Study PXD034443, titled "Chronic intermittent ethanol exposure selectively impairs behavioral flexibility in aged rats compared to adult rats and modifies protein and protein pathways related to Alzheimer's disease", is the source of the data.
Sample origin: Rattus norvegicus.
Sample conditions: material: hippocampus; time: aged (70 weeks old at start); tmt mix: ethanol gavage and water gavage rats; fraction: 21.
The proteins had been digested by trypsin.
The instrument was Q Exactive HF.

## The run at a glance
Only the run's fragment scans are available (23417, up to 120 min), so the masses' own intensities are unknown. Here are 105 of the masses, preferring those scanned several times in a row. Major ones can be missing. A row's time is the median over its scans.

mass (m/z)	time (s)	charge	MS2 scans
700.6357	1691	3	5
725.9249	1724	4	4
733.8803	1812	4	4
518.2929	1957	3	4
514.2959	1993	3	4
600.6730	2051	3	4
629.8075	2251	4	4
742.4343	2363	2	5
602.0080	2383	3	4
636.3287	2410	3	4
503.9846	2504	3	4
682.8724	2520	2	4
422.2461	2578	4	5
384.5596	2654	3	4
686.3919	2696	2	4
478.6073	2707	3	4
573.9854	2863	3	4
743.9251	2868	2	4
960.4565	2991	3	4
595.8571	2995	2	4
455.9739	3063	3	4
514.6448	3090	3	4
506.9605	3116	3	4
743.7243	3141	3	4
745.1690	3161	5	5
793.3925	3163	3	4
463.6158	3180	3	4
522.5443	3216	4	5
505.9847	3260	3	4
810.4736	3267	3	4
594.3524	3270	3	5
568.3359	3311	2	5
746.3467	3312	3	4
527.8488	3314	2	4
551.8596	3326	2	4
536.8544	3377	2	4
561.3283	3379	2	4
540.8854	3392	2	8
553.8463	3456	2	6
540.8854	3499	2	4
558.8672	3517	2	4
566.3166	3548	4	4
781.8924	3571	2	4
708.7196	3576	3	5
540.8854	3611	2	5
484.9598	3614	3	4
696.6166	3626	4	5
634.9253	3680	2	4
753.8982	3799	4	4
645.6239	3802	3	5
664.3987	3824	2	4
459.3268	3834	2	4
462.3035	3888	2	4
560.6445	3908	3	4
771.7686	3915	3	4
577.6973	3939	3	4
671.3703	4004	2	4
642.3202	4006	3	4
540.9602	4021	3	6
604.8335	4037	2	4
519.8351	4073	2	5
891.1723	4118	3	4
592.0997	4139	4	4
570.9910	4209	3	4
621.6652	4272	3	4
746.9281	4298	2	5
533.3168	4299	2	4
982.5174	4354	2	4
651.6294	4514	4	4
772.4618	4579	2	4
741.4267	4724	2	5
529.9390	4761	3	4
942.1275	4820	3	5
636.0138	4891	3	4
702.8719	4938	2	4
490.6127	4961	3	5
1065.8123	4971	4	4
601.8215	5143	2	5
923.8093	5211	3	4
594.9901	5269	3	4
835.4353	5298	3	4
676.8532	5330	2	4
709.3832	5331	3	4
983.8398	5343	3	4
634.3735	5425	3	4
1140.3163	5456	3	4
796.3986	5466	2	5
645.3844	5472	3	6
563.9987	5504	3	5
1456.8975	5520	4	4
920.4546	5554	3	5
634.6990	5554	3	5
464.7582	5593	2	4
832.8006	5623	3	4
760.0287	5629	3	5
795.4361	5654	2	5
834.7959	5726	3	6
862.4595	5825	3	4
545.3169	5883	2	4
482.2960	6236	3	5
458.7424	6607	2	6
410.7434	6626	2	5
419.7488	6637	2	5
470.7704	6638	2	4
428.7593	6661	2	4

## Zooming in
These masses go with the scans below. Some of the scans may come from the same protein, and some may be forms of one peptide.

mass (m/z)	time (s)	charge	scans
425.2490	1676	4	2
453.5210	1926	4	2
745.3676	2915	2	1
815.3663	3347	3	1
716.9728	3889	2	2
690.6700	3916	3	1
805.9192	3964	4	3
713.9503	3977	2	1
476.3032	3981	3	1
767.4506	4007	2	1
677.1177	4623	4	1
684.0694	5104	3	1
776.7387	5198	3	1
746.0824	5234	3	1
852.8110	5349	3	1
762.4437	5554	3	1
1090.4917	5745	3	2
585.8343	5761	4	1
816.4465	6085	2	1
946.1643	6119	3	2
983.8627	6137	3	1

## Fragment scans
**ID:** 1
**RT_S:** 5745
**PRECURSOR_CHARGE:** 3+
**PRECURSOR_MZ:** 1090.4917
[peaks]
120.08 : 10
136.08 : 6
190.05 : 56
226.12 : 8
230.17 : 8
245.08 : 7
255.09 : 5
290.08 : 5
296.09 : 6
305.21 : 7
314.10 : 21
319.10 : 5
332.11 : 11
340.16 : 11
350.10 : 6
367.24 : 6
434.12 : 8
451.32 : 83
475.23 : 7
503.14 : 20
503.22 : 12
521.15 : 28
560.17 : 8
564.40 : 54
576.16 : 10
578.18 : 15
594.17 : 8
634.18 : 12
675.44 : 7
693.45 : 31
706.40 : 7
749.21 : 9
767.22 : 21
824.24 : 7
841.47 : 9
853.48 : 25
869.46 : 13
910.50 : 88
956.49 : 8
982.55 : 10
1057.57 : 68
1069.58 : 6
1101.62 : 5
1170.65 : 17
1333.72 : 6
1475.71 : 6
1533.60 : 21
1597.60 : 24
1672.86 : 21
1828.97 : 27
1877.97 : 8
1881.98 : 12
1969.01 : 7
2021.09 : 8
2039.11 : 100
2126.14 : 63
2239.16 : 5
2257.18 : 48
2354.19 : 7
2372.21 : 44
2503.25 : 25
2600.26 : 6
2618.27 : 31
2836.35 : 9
Candidate peptides:
1) [+42.0106]-M[+15.9949]EDSMDMDMSPLRPQNYLFGC[+57.0215]ELK[+304.2071] | 99%
Fragment ions: y14 at 2039.11, y5 at 910.50, y1 at 451.32, y6 at 1057.57, y15 at 2126.14, b1 at 190.05, y2 at 564.40, y16 at 2257.18, y17 at 2372.21, y19 at 2618.27, y3 at 693.45, b4 at 521.15, y12 at 1828.97, y4 at 853.48, y18 at 2503.25, b13 at 1597.60, b13-CH4SO at 1533.60, y11 at 1672.86, EDS-H2O internal at 314.10, b6 at 767.22, b4-H2O at 503.14, y7 at 1170.65, PQNY internal at 503.22, b5-H2O at 634.18, EDS internal at 332.11, PQN internal at 340.16, imm. F at 120.08, b6-H2O at 749.21, y21 at 2836.35, y14-H2O at 2021.09, b3 at 434.12, PQ internal at 226.12, whole tag at 305.21, ED internal at 245.08, y17-H2O at 2354.19, PLRPQN internal at 706.40, y3-H2O at 675.44, y19-H2O at 2600.26, imm. Y at 136.08, PLR internal at 367.24, y8 at 1333.72, y16-H2O at 2239.16, C[+57.0215]E internal at 290.08, b2 at 319.10

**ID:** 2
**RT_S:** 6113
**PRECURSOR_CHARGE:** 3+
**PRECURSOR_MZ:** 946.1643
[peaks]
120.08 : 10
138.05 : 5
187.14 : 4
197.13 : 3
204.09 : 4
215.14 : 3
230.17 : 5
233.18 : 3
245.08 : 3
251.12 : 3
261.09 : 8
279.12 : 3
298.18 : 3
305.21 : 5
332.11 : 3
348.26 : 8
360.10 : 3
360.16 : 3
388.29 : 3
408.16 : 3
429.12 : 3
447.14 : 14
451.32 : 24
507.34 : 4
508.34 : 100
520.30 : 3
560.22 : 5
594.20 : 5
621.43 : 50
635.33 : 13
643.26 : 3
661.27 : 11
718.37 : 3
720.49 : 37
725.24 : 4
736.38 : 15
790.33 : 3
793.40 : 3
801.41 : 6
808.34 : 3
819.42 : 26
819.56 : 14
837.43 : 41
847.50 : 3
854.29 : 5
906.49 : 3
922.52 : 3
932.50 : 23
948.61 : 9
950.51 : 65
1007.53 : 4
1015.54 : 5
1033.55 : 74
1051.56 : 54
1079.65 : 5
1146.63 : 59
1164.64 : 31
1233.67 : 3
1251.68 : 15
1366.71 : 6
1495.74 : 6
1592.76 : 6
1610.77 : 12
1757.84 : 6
Candidate peptides:
1) [+304.2071]-GSADTTITISDEDFMEVVLGK[+304.2071] | 99%
Fragment ions: y2 at 508.34, b8-H2O at 1033.55, b7 at 950.51, b9-H2O at 1146.63, b8 at 1051.56, y3 at 621.43, b6 at 837.43, y4 at 720.49, b9 at 1164.64, b6-H2O at 819.42, y1 at 451.32, b7-H2O at 932.50, b5 at 736.38, b10 at 1251.68, SDED internal at 447.14, y5 at 819.56, b4 at 635.33, b13 at 1610.77, imm. F at 120.08, y6 at 948.61, ME internal at 261.09, b12 at 1495.74, b11 at 1366.71, b13-H2O at 1592.76, b14 at 1757.84, whole tag at 305.21, y7 at 1079.65, TI-CO internal at 187.14, FME internal at 408.16, b5-H2O at 718.37, b3 at 520.30, FM-CO internal at 251.12, b10-H2O at 1233.67, DED internal at 360.10, TI internal at 215.14, a7 at 922.52, SDE internal at 332.11, DE internal at 245.08, MEV internal at 360.16, TI-H2O internal at 197.13, FM internal at 279.12

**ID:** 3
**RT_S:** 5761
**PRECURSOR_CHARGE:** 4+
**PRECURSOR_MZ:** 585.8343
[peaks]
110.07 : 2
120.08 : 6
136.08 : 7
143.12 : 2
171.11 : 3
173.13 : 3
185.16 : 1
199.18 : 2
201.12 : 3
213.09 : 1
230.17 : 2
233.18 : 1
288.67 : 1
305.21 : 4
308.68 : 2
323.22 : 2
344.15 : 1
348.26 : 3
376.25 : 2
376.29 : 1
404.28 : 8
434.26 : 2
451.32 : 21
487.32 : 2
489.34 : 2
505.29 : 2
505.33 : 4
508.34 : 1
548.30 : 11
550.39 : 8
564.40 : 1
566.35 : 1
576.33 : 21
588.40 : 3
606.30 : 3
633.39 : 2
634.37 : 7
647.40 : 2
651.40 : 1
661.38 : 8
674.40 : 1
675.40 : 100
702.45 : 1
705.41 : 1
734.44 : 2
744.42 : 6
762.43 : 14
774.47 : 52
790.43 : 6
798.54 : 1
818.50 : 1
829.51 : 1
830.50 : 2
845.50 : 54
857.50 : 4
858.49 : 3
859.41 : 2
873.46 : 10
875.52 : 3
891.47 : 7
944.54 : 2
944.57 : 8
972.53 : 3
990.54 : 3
Candidate peptides:
1) [+304.2071]-ENIETVVTGSLDDLVK[+304.2071] | 99%
Fragment ions: y1 at 451.32, a4 at 762.43, b2 at 548.30, b5-H2O at 873.46, b3 at 661.38, y2 at 550.39, b5 at 891.47, b4 at 790.43, whole tag at 305.21, b6-H2O at 972.53, y5-H2O at 875.52, b6 at 990.54, a3 at 633.39, b1 at 434.26

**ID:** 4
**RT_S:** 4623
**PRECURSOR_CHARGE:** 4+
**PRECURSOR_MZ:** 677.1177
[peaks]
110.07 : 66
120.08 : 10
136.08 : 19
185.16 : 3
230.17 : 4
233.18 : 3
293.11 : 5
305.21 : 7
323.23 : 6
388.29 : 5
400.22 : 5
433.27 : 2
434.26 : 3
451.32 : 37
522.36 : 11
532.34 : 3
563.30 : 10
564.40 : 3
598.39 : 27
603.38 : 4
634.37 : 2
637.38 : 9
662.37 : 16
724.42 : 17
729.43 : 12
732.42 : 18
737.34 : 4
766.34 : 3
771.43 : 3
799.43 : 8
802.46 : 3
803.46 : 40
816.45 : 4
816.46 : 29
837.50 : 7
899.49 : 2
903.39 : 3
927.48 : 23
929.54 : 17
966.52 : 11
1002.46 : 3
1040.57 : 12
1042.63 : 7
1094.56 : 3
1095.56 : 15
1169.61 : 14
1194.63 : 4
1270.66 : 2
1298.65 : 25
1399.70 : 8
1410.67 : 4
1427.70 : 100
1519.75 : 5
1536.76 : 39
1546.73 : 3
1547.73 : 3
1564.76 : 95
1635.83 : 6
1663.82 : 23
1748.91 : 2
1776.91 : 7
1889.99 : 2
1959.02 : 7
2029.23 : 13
Candidate peptides:
1) [+304.2071]-EEVHQIEEEHVILSMFK[+304.2071] | 99%
Fragment ions: b9 at 1427.70, b10 at 1564.76, imm. H at 110.07, a10 at 1536.76, y1 at 451.32, y4 at 816.46, y2 at 598.39, b8 at 1298.65, b5 at 927.48, b11 at 1663.82, y5 at 929.54, b3 at 662.37, b7 at 1169.61, b6 at 1040.57, y3 at 729.43, imm. F at 120.08, b2 at 563.30, b4 at 799.43, a9 at 1399.70, y6 at 1042.63, b14-H2O at 1959.02, b12 at 1776.91, whole tag at 305.21, a11 at 1635.83, b4^2 at 400.22, b9-NH3 at 1410.67, b10-NH3 at 1547.73, b10-H2O at 1546.73, a4 at 771.43, b1 at 434.26, a3 at 634.37, a8 at 1270.66, a12 at 1748.91, b13 at 1889.99, a5 at 899.49

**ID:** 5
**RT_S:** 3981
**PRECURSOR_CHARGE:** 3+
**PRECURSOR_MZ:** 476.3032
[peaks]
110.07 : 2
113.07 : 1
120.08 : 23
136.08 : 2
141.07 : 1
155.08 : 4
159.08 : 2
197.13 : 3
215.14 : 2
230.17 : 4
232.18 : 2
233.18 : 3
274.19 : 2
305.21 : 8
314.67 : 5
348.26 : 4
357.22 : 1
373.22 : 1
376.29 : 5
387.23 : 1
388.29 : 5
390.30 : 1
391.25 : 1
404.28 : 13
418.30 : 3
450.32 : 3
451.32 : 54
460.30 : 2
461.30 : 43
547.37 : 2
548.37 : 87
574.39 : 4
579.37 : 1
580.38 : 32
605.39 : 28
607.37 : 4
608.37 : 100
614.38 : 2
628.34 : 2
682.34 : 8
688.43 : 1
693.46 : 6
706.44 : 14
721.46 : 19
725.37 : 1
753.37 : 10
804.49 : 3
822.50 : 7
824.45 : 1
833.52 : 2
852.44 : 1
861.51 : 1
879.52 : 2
Candidate peptides:
1) [+304.2071]-VGFITGPK[+304.2071] | 99%
Fragment ions: b3 at 608.37, y2 at 548.37, y1 at 451.32, b2 at 461.30, a3 at 580.38, y3 at 605.39, imm. F at 120.08, b4 at 721.46, y4 at 706.44, b1 at 404.28, whole tag at 305.21, b5 at 822.50, a4 at 693.46, a1 at 376.29, GP internal at 155.08, b5-H2O at 804.49, IT-H2O internal at 197.13, TG internal at 159.08, b6 at 879.52, IT internal at 215.14, TG-H2O internal at 141.07, b6-H2O at 861.51, y4-H2O at 688.43

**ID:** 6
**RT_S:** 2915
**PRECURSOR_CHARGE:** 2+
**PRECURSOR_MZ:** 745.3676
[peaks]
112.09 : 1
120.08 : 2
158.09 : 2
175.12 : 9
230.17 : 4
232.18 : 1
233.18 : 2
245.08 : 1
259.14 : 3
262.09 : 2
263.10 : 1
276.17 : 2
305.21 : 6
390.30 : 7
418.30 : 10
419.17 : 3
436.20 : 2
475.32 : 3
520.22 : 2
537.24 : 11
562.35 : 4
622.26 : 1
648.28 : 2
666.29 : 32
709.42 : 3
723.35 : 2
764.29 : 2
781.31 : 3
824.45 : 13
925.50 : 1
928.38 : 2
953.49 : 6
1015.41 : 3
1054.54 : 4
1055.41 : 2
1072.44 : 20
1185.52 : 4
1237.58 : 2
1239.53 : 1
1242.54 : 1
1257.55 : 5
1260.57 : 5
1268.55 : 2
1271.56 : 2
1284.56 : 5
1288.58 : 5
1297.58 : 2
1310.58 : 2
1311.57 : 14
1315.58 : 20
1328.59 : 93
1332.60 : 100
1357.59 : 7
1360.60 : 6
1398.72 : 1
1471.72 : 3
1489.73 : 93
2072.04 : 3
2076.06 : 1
Candidate peptides:
1) [+304.2071]-IGSFDETC[+57.0215]TR | 99%
Fragment ions: parent at 1489.73, y5 at 666.29, y9 at 1072.44, b5 at 824.45, y4 at 537.24, b1 at 418.30, y1 at 175.12, a1 at 390.30, b6 at 953.49, whole tag at 305.21, b7 at 1054.54, b3 at 562.35, y6 at 781.31, y8 at 1015.41, y3-NH3 at 419.17, b4 at 709.42, b2 at 475.32, y2-NH3 at 259.14, y7 at 928.38, y2 at 276.17, y1-NH3 at 158.09, y5-H2O at 648.28, y3 at 436.20, y9-NH3 at 1055.41, y6-NH3 at 764.29, imm. F at 120.08, y4-NH3 at 520.22, a6 at 925.50, imm. R-NH3 at 112.09

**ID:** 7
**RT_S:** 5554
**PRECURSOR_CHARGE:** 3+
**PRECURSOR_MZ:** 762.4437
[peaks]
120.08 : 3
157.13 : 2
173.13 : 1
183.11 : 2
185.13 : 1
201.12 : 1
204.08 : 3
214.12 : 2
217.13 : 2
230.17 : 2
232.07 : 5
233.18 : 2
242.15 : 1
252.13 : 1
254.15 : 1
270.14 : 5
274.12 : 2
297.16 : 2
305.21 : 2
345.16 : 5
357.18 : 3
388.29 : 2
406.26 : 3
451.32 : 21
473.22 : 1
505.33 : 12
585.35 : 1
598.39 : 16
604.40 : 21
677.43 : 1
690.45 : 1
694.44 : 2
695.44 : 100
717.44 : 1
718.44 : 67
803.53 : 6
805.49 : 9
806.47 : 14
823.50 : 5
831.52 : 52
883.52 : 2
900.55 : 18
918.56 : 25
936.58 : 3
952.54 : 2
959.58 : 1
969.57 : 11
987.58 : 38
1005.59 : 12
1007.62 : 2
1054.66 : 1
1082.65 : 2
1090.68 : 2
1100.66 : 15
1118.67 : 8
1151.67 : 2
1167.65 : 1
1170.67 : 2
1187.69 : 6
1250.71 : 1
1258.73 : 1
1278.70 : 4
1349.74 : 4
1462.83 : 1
Candidate peptides:
1) [+304.2071]-TVVNISSLC[+57.0215]ALQPFK[+304.2071] | 99%
Fragment ions: y3 at 695.44, b4 at 718.44, b5 at 831.52, b7-H2O at 987.58, b6 at 918.56, b3 at 604.40, y1 at 451.32, b6-H2O at 900.55, y2 at 598.39, b8-H2O at 1100.66, y4-NH3 at 806.47, b7 at 1005.59, b2 at 505.33, y4-H2O at 805.49, b8 at 1118.67, a5 at 803.53, LC[+57.0215]A internal at 345.16, C[+57.0215]A internal at 232.07, y4 at 823.50, b9 at 1278.70, b10 at 1349.74, b1 at 406.26, imm. F at 120.08, y5 at 936.58, C[+57.0215]A-CO internal at 204.08, whole tag at 305.21, AL-CO internal at 157.13, a8 at 1090.68, y6 at 1007.62, LC[+57.0215] internal at 274.12, IS-H2O internal at 183.11, VN internal at 214.12, LQ internal at 242.15, y7 at 1167.65, b11 at 1462.83, IS internal at 201.12, a4 at 690.45, AL internal at 185.13, y3-H2O at 677.43, C[+57.0215]ALQ internal at 473.22, a9 at 1250.71, IS-CO internal at 173.13

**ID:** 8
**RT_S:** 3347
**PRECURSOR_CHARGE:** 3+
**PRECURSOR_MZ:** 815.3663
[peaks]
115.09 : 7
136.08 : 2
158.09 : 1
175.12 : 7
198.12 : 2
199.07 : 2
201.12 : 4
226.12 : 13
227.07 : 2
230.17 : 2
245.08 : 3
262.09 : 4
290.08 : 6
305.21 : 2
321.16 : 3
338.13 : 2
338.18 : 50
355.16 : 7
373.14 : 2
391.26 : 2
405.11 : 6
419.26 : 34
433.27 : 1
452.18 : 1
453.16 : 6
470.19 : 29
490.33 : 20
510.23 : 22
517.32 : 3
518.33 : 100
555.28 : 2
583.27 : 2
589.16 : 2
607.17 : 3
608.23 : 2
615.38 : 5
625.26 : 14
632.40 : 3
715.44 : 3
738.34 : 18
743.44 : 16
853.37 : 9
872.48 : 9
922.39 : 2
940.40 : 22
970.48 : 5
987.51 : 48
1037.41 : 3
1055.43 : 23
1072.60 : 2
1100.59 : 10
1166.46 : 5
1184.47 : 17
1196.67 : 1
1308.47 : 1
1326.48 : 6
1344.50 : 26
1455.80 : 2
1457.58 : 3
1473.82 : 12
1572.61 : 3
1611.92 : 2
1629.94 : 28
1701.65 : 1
Candidate peptides:
1) [+304.2071]-NVPQEDIC[+57.0215]EDSDIDGDYR | 99%
Fragment ions: b2 at 518.33, y2 at 338.18, b6 at 987.51, b1 at 419.26, PQED internal at 470.19, y11 at 1344.50, y9 at 1055.43, y4 at 510.23, y8 at 940.40, a2 at 490.33, y6 at 738.34, y10 at 1184.47, b4 at 743.44, y5 at 625.26, PQ internal at 226.12, b7 at 1100.59, y7 at 853.37, b5 at 872.48, PQE internal at 355.16, y1 at 175.12, C[+57.0215]ED internal at 405.11, y11-H2O at 1326.48, C[+57.0215]E internal at 290.08, y10-H2O at 1166.46, b3 at 615.38, b6-NH3 at 970.48, C[+57.0215]E-CO internal at 262.09, y12 at 1457.58, y9-H2O at 1037.41, y13 at 1572.61, y2-NH3 at 321.16, ED internal at 245.08, a4 at 715.44, imm. Y at 136.08, ED-H2O internal at 227.07, a7 at 1072.60, PQ-CO internal at 198.12, QED internal at 373.14, y8-H2O at 922.39, PQEDI internal at 583.27, y5-NH3 at 608.23, whole tag at 305.21, a1 at 391.26, y1-NH3 at 158.09, y14 at 1701.65

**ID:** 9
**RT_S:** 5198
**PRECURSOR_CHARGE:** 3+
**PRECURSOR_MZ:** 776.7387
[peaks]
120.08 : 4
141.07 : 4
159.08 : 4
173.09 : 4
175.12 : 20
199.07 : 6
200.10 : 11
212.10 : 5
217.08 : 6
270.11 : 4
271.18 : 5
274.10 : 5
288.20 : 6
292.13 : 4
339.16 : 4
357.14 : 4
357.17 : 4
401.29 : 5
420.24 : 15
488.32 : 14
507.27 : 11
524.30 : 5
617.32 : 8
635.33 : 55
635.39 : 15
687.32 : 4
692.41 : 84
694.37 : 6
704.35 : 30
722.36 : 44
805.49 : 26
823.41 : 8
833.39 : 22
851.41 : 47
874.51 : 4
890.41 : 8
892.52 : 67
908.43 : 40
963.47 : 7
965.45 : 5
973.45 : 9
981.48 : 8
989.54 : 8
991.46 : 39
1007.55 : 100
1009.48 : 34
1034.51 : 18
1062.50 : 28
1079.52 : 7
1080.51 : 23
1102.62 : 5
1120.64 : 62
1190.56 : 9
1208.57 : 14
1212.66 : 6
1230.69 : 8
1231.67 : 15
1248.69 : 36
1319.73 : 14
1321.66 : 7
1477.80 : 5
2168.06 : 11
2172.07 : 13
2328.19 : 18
Candidate peptides:
1) [+304.2071]-DSQSEGTAQLDSIGFSIIR | 99%
Fragment ions: y9 at 1007.55, y6 at 692.41, y8 at 892.52, y10 at 1120.64, b3 at 635.33, b5 at 851.41, b4 at 722.36, b6 at 908.43, b7-H2O at 991.46, y11 at 1248.69, b7 at 1009.48, b4-H2O at 704.35, b8-H2O at 1062.50, y7 at 805.49, b8 at 1080.51, b5-H2O at 833.39, y1 at 175.12, parent at 2328.19, y5 at 635.39, y11-NH3 at 1231.67, b1 at 420.24, y4 at 488.32, y12 at 1319.73, b9 at 1208.57, b2 at 507.27, AQ internal at 200.10, b9-H2O at 1190.56, y11-H2O at 1230.69, a7 at 981.48, y9-H2O at 989.54, b3-H2O at 617.32, a5 at 823.41, b6-H2O at 890.41, b10 at 1321.66, y2 at 288.20, SE-H2O internal at 199.07, SE internal at 217.08, a4 at 694.37, y10-H2O at 1102.62, SEG internal at 274.10, y3 at 401.29, y14 at 1477.80, y2-NH3 at 271.18, GT-H2O internal at 141.07, GT internal at 159.08, imm. F at 120.08, y8-H2O at 874.51, TA internal at 173.09, GFS internal at 292.13

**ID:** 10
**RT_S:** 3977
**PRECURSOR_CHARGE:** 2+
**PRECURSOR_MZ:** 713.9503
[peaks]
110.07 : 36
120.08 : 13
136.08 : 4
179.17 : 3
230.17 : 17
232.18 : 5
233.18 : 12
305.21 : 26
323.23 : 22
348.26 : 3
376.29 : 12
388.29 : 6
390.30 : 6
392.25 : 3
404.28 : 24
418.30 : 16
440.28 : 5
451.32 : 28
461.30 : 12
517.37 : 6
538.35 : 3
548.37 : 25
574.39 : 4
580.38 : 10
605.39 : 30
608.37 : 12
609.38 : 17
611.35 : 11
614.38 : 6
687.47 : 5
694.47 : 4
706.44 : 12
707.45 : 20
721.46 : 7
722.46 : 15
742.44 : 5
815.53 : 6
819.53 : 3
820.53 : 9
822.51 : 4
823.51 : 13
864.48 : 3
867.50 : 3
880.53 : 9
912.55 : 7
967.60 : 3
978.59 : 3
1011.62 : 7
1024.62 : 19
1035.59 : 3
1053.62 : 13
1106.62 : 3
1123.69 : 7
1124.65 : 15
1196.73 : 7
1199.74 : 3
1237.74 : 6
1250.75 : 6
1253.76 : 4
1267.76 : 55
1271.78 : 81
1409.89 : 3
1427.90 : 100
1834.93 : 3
The same neutral mass as scan 5, at another charge and at about the same time. Recurring here: that scan's b2, b3, b4, b5, y1, y2, y3 and y4.
Candidate peptides:
1) [+304.2071]-VGFITGPK[+304.2071] | 99%
Fragment ions: y3 at 605.39, y1 at 451.32, whole tag at 305.21, y2 at 548.37, b1 at 404.28, imm. F at 120.08, y4 at 706.44, a1 at 376.29, b2 at 461.30, b3 at 608.37, a3 at 580.38, b4 at 721.46, b5 at 822.51, y5 at 819.53

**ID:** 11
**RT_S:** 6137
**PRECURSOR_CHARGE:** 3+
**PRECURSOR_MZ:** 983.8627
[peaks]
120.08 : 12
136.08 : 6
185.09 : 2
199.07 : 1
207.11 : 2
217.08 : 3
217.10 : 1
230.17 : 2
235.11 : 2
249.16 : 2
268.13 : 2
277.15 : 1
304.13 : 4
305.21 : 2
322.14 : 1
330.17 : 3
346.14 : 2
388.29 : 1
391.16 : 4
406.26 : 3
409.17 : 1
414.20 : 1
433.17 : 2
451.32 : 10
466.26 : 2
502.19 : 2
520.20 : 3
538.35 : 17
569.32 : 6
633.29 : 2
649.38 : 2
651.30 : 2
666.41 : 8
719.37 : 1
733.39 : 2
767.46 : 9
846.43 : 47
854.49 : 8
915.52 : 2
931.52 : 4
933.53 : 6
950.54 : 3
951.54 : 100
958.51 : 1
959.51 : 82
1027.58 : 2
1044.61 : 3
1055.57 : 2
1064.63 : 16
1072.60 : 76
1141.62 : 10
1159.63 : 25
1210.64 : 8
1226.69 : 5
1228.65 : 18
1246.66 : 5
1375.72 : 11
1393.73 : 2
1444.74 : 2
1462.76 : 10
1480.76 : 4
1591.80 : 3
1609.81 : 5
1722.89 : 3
Candidate peptides:
1) [+304.2071]-TYYNLISSFSELYLPSTQSK[+304.2071] | 99%
Fragment ions: y6 at 951.54, b5 at 959.51, b6 at 1072.60, b4 at 846.43, b7 at 1159.63, b8-H2O at 1228.65, y2 at 538.35, y7 at 1064.63, imm. F at 120.08, b9-H2O at 1375.72, b7-H2O at 1141.62, b10-H2O at 1462.76, y1 at 451.32, y4 at 767.46, y3 at 666.41, y5 at 854.49, imm. Y at 136.08, b2 at 569.32, y6-H2O at 933.53, b8 at 1246.66, b11 at 1609.81, b10 at 1480.76, SSF-H2O internal at 304.13, a5 at 931.52, b11-H2O at 1591.80, a6 at 1044.61, SE internal at 217.08, b12 at 1722.89, SEL internal at 330.17, b1 at 406.26, y3-NH3 at 649.38, b9 at 1393.73, SF internal at 235.11, PS internal at 185.09, whole tag at 305.21, b6-NH3 at 1055.57, LY-CO internal at 249.16, SF-CO internal at 207.11, SE-H2O internal at 199.07, SF-H2O internal at 217.10, SSF internal at 322.14, SSFS internal at 409.17, LY internal at 277.15, PSTQ internal at 414.20

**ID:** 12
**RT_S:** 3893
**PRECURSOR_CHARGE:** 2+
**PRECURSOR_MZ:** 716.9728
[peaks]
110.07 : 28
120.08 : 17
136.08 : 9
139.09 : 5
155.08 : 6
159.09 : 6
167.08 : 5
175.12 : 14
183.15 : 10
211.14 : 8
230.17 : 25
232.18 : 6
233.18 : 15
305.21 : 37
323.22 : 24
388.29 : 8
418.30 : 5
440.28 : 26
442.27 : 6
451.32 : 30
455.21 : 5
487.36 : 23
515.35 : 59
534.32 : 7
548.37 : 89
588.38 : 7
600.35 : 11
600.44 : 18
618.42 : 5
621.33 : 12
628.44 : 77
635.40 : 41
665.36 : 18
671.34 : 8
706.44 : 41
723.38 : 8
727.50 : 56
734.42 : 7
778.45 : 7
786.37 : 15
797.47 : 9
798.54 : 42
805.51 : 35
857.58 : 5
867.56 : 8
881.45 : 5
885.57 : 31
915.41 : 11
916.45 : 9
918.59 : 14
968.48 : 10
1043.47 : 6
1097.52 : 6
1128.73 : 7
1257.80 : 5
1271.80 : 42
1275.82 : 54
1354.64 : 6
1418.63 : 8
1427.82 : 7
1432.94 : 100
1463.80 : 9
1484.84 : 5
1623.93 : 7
Candidate peptides:
1) [+304.2071]-PLIVASPK[+304.2071] | 99%
Fragment ions: parent at 1432.94, y2 at 548.37, b3 at 628.44, b2 at 515.35, b4 at 727.50, b5 at 798.54, y3 at 635.40, y4 at 706.44, whole tag at 305.21, y5 at 805.51, b6 at 885.57, y1 at 451.32, a2 at 487.36, a3 at 600.44, y6 at 918.59, b6-H2O at 867.56, a6 at 857.58

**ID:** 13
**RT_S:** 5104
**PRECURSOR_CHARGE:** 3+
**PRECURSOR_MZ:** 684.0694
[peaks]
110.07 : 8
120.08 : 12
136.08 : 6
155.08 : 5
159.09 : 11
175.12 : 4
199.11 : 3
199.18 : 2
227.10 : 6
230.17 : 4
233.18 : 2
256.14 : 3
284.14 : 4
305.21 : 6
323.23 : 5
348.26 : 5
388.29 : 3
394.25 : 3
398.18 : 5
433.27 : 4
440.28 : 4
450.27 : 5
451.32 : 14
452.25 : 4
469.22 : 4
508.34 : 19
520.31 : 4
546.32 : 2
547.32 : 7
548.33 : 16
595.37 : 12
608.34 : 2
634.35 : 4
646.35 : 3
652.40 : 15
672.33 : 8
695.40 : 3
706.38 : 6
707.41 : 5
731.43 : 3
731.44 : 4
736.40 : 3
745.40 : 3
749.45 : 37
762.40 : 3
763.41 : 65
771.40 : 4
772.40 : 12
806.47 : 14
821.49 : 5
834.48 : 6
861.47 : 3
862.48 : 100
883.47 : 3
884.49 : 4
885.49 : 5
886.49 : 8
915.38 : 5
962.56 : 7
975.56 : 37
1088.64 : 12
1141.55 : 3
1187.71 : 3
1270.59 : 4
Candidate peptides:
1) [+304.2071]-GASWGVLLVGGPGSGK[+304.2071] | 99%
Fragment ions: b6 at 862.48, b5 at 763.41, b7 at 975.56, y5 at 749.45, y2 at 508.34, y4 at 652.40, y6 at 806.47, y1 at 451.32, y3 at 595.37, b8 at 1088.64, imm. W at 159.09, y8 at 962.56, b4 at 706.38, a6 at 834.48, whole tag at 305.21, GP internal at 155.08, y5-H2O at 731.44, b3 at 520.31, b2 at 433.27, b9 at 1187.71, b5-H2O at 745.40

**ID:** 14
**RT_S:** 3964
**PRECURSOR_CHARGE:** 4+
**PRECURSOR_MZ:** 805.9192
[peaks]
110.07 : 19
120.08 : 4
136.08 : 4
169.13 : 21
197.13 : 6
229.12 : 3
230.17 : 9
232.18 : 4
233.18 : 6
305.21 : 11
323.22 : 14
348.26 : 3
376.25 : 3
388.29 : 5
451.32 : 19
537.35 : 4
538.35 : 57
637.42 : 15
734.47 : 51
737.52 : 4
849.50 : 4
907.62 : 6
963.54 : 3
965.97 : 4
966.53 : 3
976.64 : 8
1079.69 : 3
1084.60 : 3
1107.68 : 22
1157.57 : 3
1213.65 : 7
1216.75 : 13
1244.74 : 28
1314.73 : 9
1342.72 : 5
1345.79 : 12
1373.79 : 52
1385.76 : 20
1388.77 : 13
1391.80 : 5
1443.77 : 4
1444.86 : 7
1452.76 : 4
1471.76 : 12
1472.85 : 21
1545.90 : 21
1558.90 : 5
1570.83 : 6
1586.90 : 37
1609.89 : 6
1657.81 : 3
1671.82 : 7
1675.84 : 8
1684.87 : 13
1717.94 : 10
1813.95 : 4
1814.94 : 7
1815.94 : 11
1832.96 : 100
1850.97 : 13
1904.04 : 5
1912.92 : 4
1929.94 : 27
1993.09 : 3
Candidate peptides:
1) [+304.2071]-K[+304.2071]AVS[+79.9663]MHEVNMDVVENDPVSK[+304.2071] | 98%
Fragment ions: b11-H3PO4 at 1832.96, y2 at 538.35, b7-H3PO4 at 1373.79, y4 at 734.47, b9-H3PO4 at 1586.90, b6-H3PO4 at 1244.74, b5-H3PO4 at 1107.68, b8-H3PO4 at 1472.85, PV-CO internal at 169.13, y1 at 451.32, imm. H at 110.07, y3 at 637.42, b9 at 1684.87, b7 at 1471.76, whole tag at 305.21, b10-H3PO4 at 1717.94, a6 at 1314.73, b4-H3PO4 at 976.64, PV internal at 197.13, b8 at 1570.83, b3 at 907.62, b6 at 1342.72, y5 at 849.50, b11^2 at 965.97, b11-H2O at 1912.92, b1 at 737.52, a7 at 1443.77, y6 at 963.54, EV internal at 229.12

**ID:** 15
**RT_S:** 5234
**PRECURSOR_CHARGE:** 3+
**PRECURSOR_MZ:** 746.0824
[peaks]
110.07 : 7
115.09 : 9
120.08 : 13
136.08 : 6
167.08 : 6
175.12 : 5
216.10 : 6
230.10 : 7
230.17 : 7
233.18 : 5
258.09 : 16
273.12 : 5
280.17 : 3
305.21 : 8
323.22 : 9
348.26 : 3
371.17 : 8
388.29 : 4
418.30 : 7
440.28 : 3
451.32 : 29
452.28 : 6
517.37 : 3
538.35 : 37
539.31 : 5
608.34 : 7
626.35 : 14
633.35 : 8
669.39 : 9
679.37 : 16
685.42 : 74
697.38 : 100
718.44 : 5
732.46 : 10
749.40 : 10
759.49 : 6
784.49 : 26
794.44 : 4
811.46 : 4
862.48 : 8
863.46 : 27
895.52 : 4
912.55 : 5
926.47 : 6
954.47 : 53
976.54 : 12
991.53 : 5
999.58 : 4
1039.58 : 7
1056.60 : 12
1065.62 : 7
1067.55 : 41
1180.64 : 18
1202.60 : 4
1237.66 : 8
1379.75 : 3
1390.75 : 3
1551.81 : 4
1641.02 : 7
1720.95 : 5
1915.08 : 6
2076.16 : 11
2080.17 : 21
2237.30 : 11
Candidate peptides:
1) [+304.2071]-FSSAPC[+57.0215]LLGSQVFSK[+304.2071] | 99%
Fragment ions: b4 at 697.38, y3 at 685.42, b6 at 954.47, b7 at 1067.55, y2 at 538.35, y1 at 451.32, y4 at 784.49, b8 at 1180.64, b4-H2O at 679.37, PC[+57.0215] internal at 258.09, b3 at 626.35, imm. F at 120.08, y7 at 1056.60, a4 at 669.39, whole tag at 305.21, b9 at 1237.66, PC[+57.0215]L internal at 371.17, b3-H2O at 608.34, y7-NH3 at 1039.58, PC[+57.0215]-CO internal at 230.10, b1 at 452.28, SQ internal at 216.10, a6 at 926.47, b2 at 539.31, y5 at 912.55, GSQ internal at 273.12, b12 at 1551.81, y6 at 999.58, b5 at 794.44, y5-NH3 at 895.52

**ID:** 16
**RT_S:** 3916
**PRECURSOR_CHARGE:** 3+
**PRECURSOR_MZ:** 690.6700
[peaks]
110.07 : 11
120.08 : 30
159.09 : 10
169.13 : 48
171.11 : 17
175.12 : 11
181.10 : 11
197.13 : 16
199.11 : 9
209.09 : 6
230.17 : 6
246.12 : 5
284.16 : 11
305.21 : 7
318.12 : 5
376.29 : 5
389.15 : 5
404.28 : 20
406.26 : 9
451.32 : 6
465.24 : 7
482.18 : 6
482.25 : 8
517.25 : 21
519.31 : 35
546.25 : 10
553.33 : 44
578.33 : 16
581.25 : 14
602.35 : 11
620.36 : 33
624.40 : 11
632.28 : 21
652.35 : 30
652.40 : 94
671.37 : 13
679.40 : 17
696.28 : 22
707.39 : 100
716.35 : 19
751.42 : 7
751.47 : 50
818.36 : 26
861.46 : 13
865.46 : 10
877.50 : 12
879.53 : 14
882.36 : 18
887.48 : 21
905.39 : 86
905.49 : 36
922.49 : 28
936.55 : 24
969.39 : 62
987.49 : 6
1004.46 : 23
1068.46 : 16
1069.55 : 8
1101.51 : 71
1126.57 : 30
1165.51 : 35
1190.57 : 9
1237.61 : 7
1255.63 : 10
Candidate peptides:
1) [+304.2071]-VDTSPTPVSWDVM[+15.9949]C[+57.0215]R | 99%
Fragment ions: b4 at 707.39, y7-CH4SO at 905.39, y9-CH4SO at 1101.51, y7 at 969.39, b6 at 905.49, b2 at 519.31, y9 at 1165.51, b3 at 620.36, y6-CH4SO at 818.36, y8-CH4SO at 1004.46, y5 at 696.28, y4-CH4SO at 517.25, y5-CH4SO at 632.28, b6-H2O at 887.48, b1 at 404.28, y6 at 882.36, a4 at 679.40, y8 at 1068.46, y4 at 581.25, a6 at 877.50, PVS internal at 284.16, b3-H2O at 602.35, y1 at 175.12, imm. W at 159.09, whole tag at 305.21, y3 at 482.18, y2-NH3 at 318.12, SWD internal at 389.15, a1 at 376.29

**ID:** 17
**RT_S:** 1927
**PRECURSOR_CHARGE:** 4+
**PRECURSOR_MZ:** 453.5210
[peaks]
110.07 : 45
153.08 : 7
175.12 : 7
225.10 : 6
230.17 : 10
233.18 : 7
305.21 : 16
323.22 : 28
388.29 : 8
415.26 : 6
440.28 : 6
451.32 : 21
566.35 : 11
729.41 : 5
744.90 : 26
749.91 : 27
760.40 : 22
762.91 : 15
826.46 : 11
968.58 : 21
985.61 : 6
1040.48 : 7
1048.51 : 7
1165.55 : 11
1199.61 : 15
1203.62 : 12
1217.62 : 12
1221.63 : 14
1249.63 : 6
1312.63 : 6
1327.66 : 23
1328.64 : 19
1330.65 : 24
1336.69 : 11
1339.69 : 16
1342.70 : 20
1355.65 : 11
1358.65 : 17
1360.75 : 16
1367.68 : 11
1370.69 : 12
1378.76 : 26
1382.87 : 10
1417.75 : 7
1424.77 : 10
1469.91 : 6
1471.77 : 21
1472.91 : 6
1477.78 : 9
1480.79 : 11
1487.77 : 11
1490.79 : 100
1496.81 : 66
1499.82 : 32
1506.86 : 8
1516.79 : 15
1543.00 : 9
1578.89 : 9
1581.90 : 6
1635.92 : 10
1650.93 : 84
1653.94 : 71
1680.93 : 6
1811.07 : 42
Candidate peptides: not identified

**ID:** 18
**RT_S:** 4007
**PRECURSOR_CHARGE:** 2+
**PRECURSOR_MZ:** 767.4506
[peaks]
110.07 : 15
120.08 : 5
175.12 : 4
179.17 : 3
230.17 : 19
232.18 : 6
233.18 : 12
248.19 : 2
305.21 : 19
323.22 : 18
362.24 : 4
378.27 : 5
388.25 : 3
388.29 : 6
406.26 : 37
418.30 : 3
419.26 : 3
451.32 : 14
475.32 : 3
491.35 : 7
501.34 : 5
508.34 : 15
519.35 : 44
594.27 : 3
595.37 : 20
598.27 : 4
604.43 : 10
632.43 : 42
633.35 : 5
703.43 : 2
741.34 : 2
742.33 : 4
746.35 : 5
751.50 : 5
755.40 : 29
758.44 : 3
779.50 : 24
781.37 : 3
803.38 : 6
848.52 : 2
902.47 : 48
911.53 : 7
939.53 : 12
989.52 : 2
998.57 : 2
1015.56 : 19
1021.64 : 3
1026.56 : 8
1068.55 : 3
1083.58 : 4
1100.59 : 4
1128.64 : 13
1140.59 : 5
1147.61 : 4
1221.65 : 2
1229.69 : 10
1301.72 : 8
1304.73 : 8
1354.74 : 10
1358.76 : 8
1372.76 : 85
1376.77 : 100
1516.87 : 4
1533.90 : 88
Candidate peptides:
1) [+304.2071]-TLIFC[+57.0215]SGK[+304.2071] | 99%
Fragment ions: parent at 1533.90, y5 at 902.47, b2 at 519.35, b3 at 632.43, b1 at 406.26, y4 at 755.40, b4 at 779.50, y3 at 595.37, y6 at 1015.56, whole tag at 305.21, y2 at 508.34, y1 at 451.32, y7 at 1128.64, b5 at 939.53, a3 at 604.43, b6 at 1026.56, a2 at 491.35, a5 at 911.53, b2-H2O at 501.34, a1 at 378.27, imm. F at 120.08, a4 at 751.50, b7 at 1083.58, parent-H2O^2 at 758.44, a6 at 998.57

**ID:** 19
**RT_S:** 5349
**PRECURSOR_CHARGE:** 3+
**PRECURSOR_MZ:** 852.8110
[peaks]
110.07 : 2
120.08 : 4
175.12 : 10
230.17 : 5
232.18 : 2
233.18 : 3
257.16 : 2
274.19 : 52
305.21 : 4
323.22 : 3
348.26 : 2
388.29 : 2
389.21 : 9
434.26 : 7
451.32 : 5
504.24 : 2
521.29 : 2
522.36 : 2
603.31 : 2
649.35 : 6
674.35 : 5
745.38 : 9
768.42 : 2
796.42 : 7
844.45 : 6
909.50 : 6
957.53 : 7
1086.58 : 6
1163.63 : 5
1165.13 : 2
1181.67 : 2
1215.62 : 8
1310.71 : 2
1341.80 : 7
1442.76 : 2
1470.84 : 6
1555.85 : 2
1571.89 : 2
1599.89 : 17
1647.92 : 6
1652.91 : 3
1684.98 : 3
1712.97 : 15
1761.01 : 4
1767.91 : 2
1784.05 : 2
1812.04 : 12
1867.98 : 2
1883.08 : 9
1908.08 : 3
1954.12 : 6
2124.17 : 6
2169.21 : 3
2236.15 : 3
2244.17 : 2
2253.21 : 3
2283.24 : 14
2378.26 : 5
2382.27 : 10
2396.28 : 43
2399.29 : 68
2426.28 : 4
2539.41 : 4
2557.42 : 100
Candidate peptides:
1) [+304.2071]-ESQFLK[+304.2071]EELVAAVDDVR | 99%
Fragment ions: y2 at 274.19, b8 at 1599.89, b9 at 1712.97, b15 at 2283.24, b10 at 1812.04, y1 at 175.12, b11 at 1883.08, y7 at 745.38, y3 at 389.21, y11 at 1215.62, b6 at 1341.80, y9 at 957.53, b4 at 796.42, b1 at 434.26, y8 at 844.45, y10 at 1086.58, b5 at 909.50, b7 at 1470.84, y12 at 1647.92, b3 at 649.35, b12 at 1954.12, y6 at 674.35, imm. F at 120.08, whole tag at 305.21, y13 at 1761.01, y14 at 1908.08, a9 at 1684.98, a8 at 1571.89, b2 at 521.29, a4 at 768.42, y5 at 603.31, y2-NH3 at 257.16, y4 at 504.24, a10 at 1784.05

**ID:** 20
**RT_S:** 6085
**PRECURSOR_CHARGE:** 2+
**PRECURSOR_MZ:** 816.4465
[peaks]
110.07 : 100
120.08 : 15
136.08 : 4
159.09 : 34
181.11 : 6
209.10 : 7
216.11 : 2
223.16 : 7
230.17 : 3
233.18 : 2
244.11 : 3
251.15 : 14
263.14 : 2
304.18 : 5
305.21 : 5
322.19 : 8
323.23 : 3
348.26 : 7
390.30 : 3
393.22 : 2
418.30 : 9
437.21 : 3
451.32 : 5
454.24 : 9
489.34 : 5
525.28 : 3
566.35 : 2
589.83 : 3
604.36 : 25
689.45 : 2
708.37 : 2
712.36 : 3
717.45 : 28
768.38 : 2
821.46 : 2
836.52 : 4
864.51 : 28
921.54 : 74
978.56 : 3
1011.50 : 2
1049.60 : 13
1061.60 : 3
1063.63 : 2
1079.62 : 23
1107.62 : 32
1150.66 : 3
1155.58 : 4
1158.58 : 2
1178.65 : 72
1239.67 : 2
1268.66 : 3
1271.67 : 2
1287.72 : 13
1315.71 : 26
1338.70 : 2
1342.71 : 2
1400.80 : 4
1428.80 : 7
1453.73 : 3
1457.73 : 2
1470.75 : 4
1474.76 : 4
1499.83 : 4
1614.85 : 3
Candidate peptides:
1) [+304.2071]-LADLFGWAHLAN | 99%
Fragment ions: imm. H at 110.07, b6 at 921.54, b8 at 1178.65, imm. W at 159.09, b7 at 1107.62, b4 at 717.45, b5 at 864.51, b9 at 1315.71, b3 at 604.36, a7 at 1079.62, imm. F at 120.08, HL internal at 251.15, a9 at 1287.72, b1 at 418.30, y4 at 454.24, AHL internal at 322.19, HL-CO internal at 223.16, AH internal at 209.10, b10 at 1428.80, AH-CO internal at 181.11, b2 at 489.34, whole tag at 305.21, b11 at 1499.83, a10 at 1400.80, a5 at 836.52, a8 at 1150.66, a1 at 390.30, y5 at 525.28, y4-NH3 at 437.21, GW internal at 244.11, AHLA internal at 393.22, GW-CO internal at 216.11, y7 at 768.38, a4 at 689.45, y9-NH3 at 1011.50

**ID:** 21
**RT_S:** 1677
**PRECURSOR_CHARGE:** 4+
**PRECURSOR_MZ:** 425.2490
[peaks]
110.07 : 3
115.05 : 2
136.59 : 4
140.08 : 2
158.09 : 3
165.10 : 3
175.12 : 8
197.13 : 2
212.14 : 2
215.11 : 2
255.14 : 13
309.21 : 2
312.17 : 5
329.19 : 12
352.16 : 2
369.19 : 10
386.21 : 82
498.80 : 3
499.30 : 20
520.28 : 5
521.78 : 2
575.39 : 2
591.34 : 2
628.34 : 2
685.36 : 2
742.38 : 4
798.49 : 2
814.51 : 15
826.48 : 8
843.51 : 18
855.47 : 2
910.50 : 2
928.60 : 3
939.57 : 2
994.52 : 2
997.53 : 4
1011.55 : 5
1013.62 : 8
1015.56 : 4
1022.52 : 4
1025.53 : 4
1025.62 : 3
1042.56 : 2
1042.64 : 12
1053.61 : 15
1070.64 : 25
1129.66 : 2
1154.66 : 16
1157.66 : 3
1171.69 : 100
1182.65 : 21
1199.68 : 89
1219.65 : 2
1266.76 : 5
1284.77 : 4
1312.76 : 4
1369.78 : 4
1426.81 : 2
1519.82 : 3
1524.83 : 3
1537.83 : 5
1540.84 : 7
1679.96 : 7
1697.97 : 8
Candidate peptides:
1) [+304.2071]-RRPEIGGELGGPR | 99%
Fragment ions: a8 at 1171.69, b8 at 1199.68, y4 at 386.21, b7 at 1070.64, b8-NH3 at 1182.65, y5 at 499.30, b4 at 843.51, b7-NH3 at 1053.61, y2-NH3 at 255.14, y3 at 329.19, a7 at 1042.64, y4-NH3 at 369.19, y1 at 175.12, parent at 1697.97, b6 at 1013.62, b4-NH3 at 826.48, y3-NH3 at 312.17, y8 at 742.38, y2^2 at 136.59, a9 at 1284.77, b10 at 1369.78, b9 at 1312.76, b6-NH3^2 at 498.80, y3^2 at 165.10, y1-NH3 at 158.09, y12-H2O at 1219.65, GG internal at 115.05, y9 at 855.47, b8-H2O^2 at 591.34, b5-NH3 at 939.57, b11 at 1426.81, b2^2 at 309.21, y7 at 685.36, y6 at 628.34

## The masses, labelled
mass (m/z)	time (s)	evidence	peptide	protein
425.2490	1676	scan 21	[+304.2071]-RRPEIGGELGGPR	Slc8a1
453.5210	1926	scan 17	no label	-
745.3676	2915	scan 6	[+304.2071]-IGSFDETC[+57.0215]TR	Pdpk1
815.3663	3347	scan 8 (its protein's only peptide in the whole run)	[+304.2071]-NVPQEDIC[+57.0215]EDSDIDGDYR	Kpna4 (rests on one peptide)
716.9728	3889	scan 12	[+304.2071]-PLIVASPK[+304.2071]	Dhtkd1
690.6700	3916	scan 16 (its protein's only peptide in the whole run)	[+304.2071]-VDTSPTPVSWDVM[+15.9949]C[+57.0215]R	Ndufb8 (rests on one peptide)
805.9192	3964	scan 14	[+304.2071]-K[+304.2071]AVS[+79.9663]MHEVNMDVVENDPVSK[+304.2071]	Slc8a1
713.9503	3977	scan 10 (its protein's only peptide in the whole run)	[+304.2071]-VGFITGPK[+304.2071]	Aadat (rests on one peptide)
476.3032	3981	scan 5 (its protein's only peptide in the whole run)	[+304.2071]-VGFITGPK[+304.2071]	Aadat (rests on one peptide)
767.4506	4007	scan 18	[+304.2071]-TLIFC[+57.0215]SGK[+304.2071]	Dhtkd1
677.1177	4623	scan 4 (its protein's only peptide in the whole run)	[+304.2071]-EEVHQIEEEHVILSMFK[+304.2071]	Ireb2 (rests on one peptide)
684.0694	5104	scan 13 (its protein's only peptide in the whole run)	[+304.2071]-GASWGVLLVGGPGSGK[+304.2071]	Ankrd50 (rests on one peptide)
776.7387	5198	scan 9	[+304.2071]-DSQSEGTAQLDSIGFSIIR	Arhgap26
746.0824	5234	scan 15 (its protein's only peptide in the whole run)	[+304.2071]-FSSAPC[+57.0215]LLGSQVFSK[+304.2071]	Trim35 (rests on one peptide)
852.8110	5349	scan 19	[+304.2071]-ESQFLK[+304.2071]EELVAAVDDVR	Ctnna1
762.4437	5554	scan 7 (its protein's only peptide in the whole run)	[+304.2071]-TVVNISSLC[+57.0215]ALQPFK[+304.2071]	Spr (rests on one peptide)
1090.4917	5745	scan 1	[+42.0106]-M[+15.9949]EDSMDMDMSPLRPQNYLFGC[+57.0215]ELK[+304.2071]	Npm1
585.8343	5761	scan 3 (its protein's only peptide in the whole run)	[+304.2071]-ENIETVVTGSLDDLVK[+304.2071]	Skic8 (rests on one peptide)
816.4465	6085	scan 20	[+304.2071]-LADLFGWAHLAN	Add3
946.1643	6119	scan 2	[+304.2071]-GSADTTITISDEDFMEVVLGK[+304.2071]	Hsd17b4
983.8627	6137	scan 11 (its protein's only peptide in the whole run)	[+304.2071]-TYYNLISSFSELYLPSTQSK[+304.2071]	Enoph1 (rests on one peptide)

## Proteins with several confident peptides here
- Scans 12 and 18: 2 peptides of 2-oxoadipate dehydrogenase complex component E1 (Dhtkd1, Q4KLP0). These scans cover residues 760-767 and 804-811 of its 920 residues.
- Scans 14 and 21: 2 peptides of Sodium/calcium exchanger 1 (Slc8a1, Q01728). These scans cover residues 386-405 and 927-939 of its 971 residues.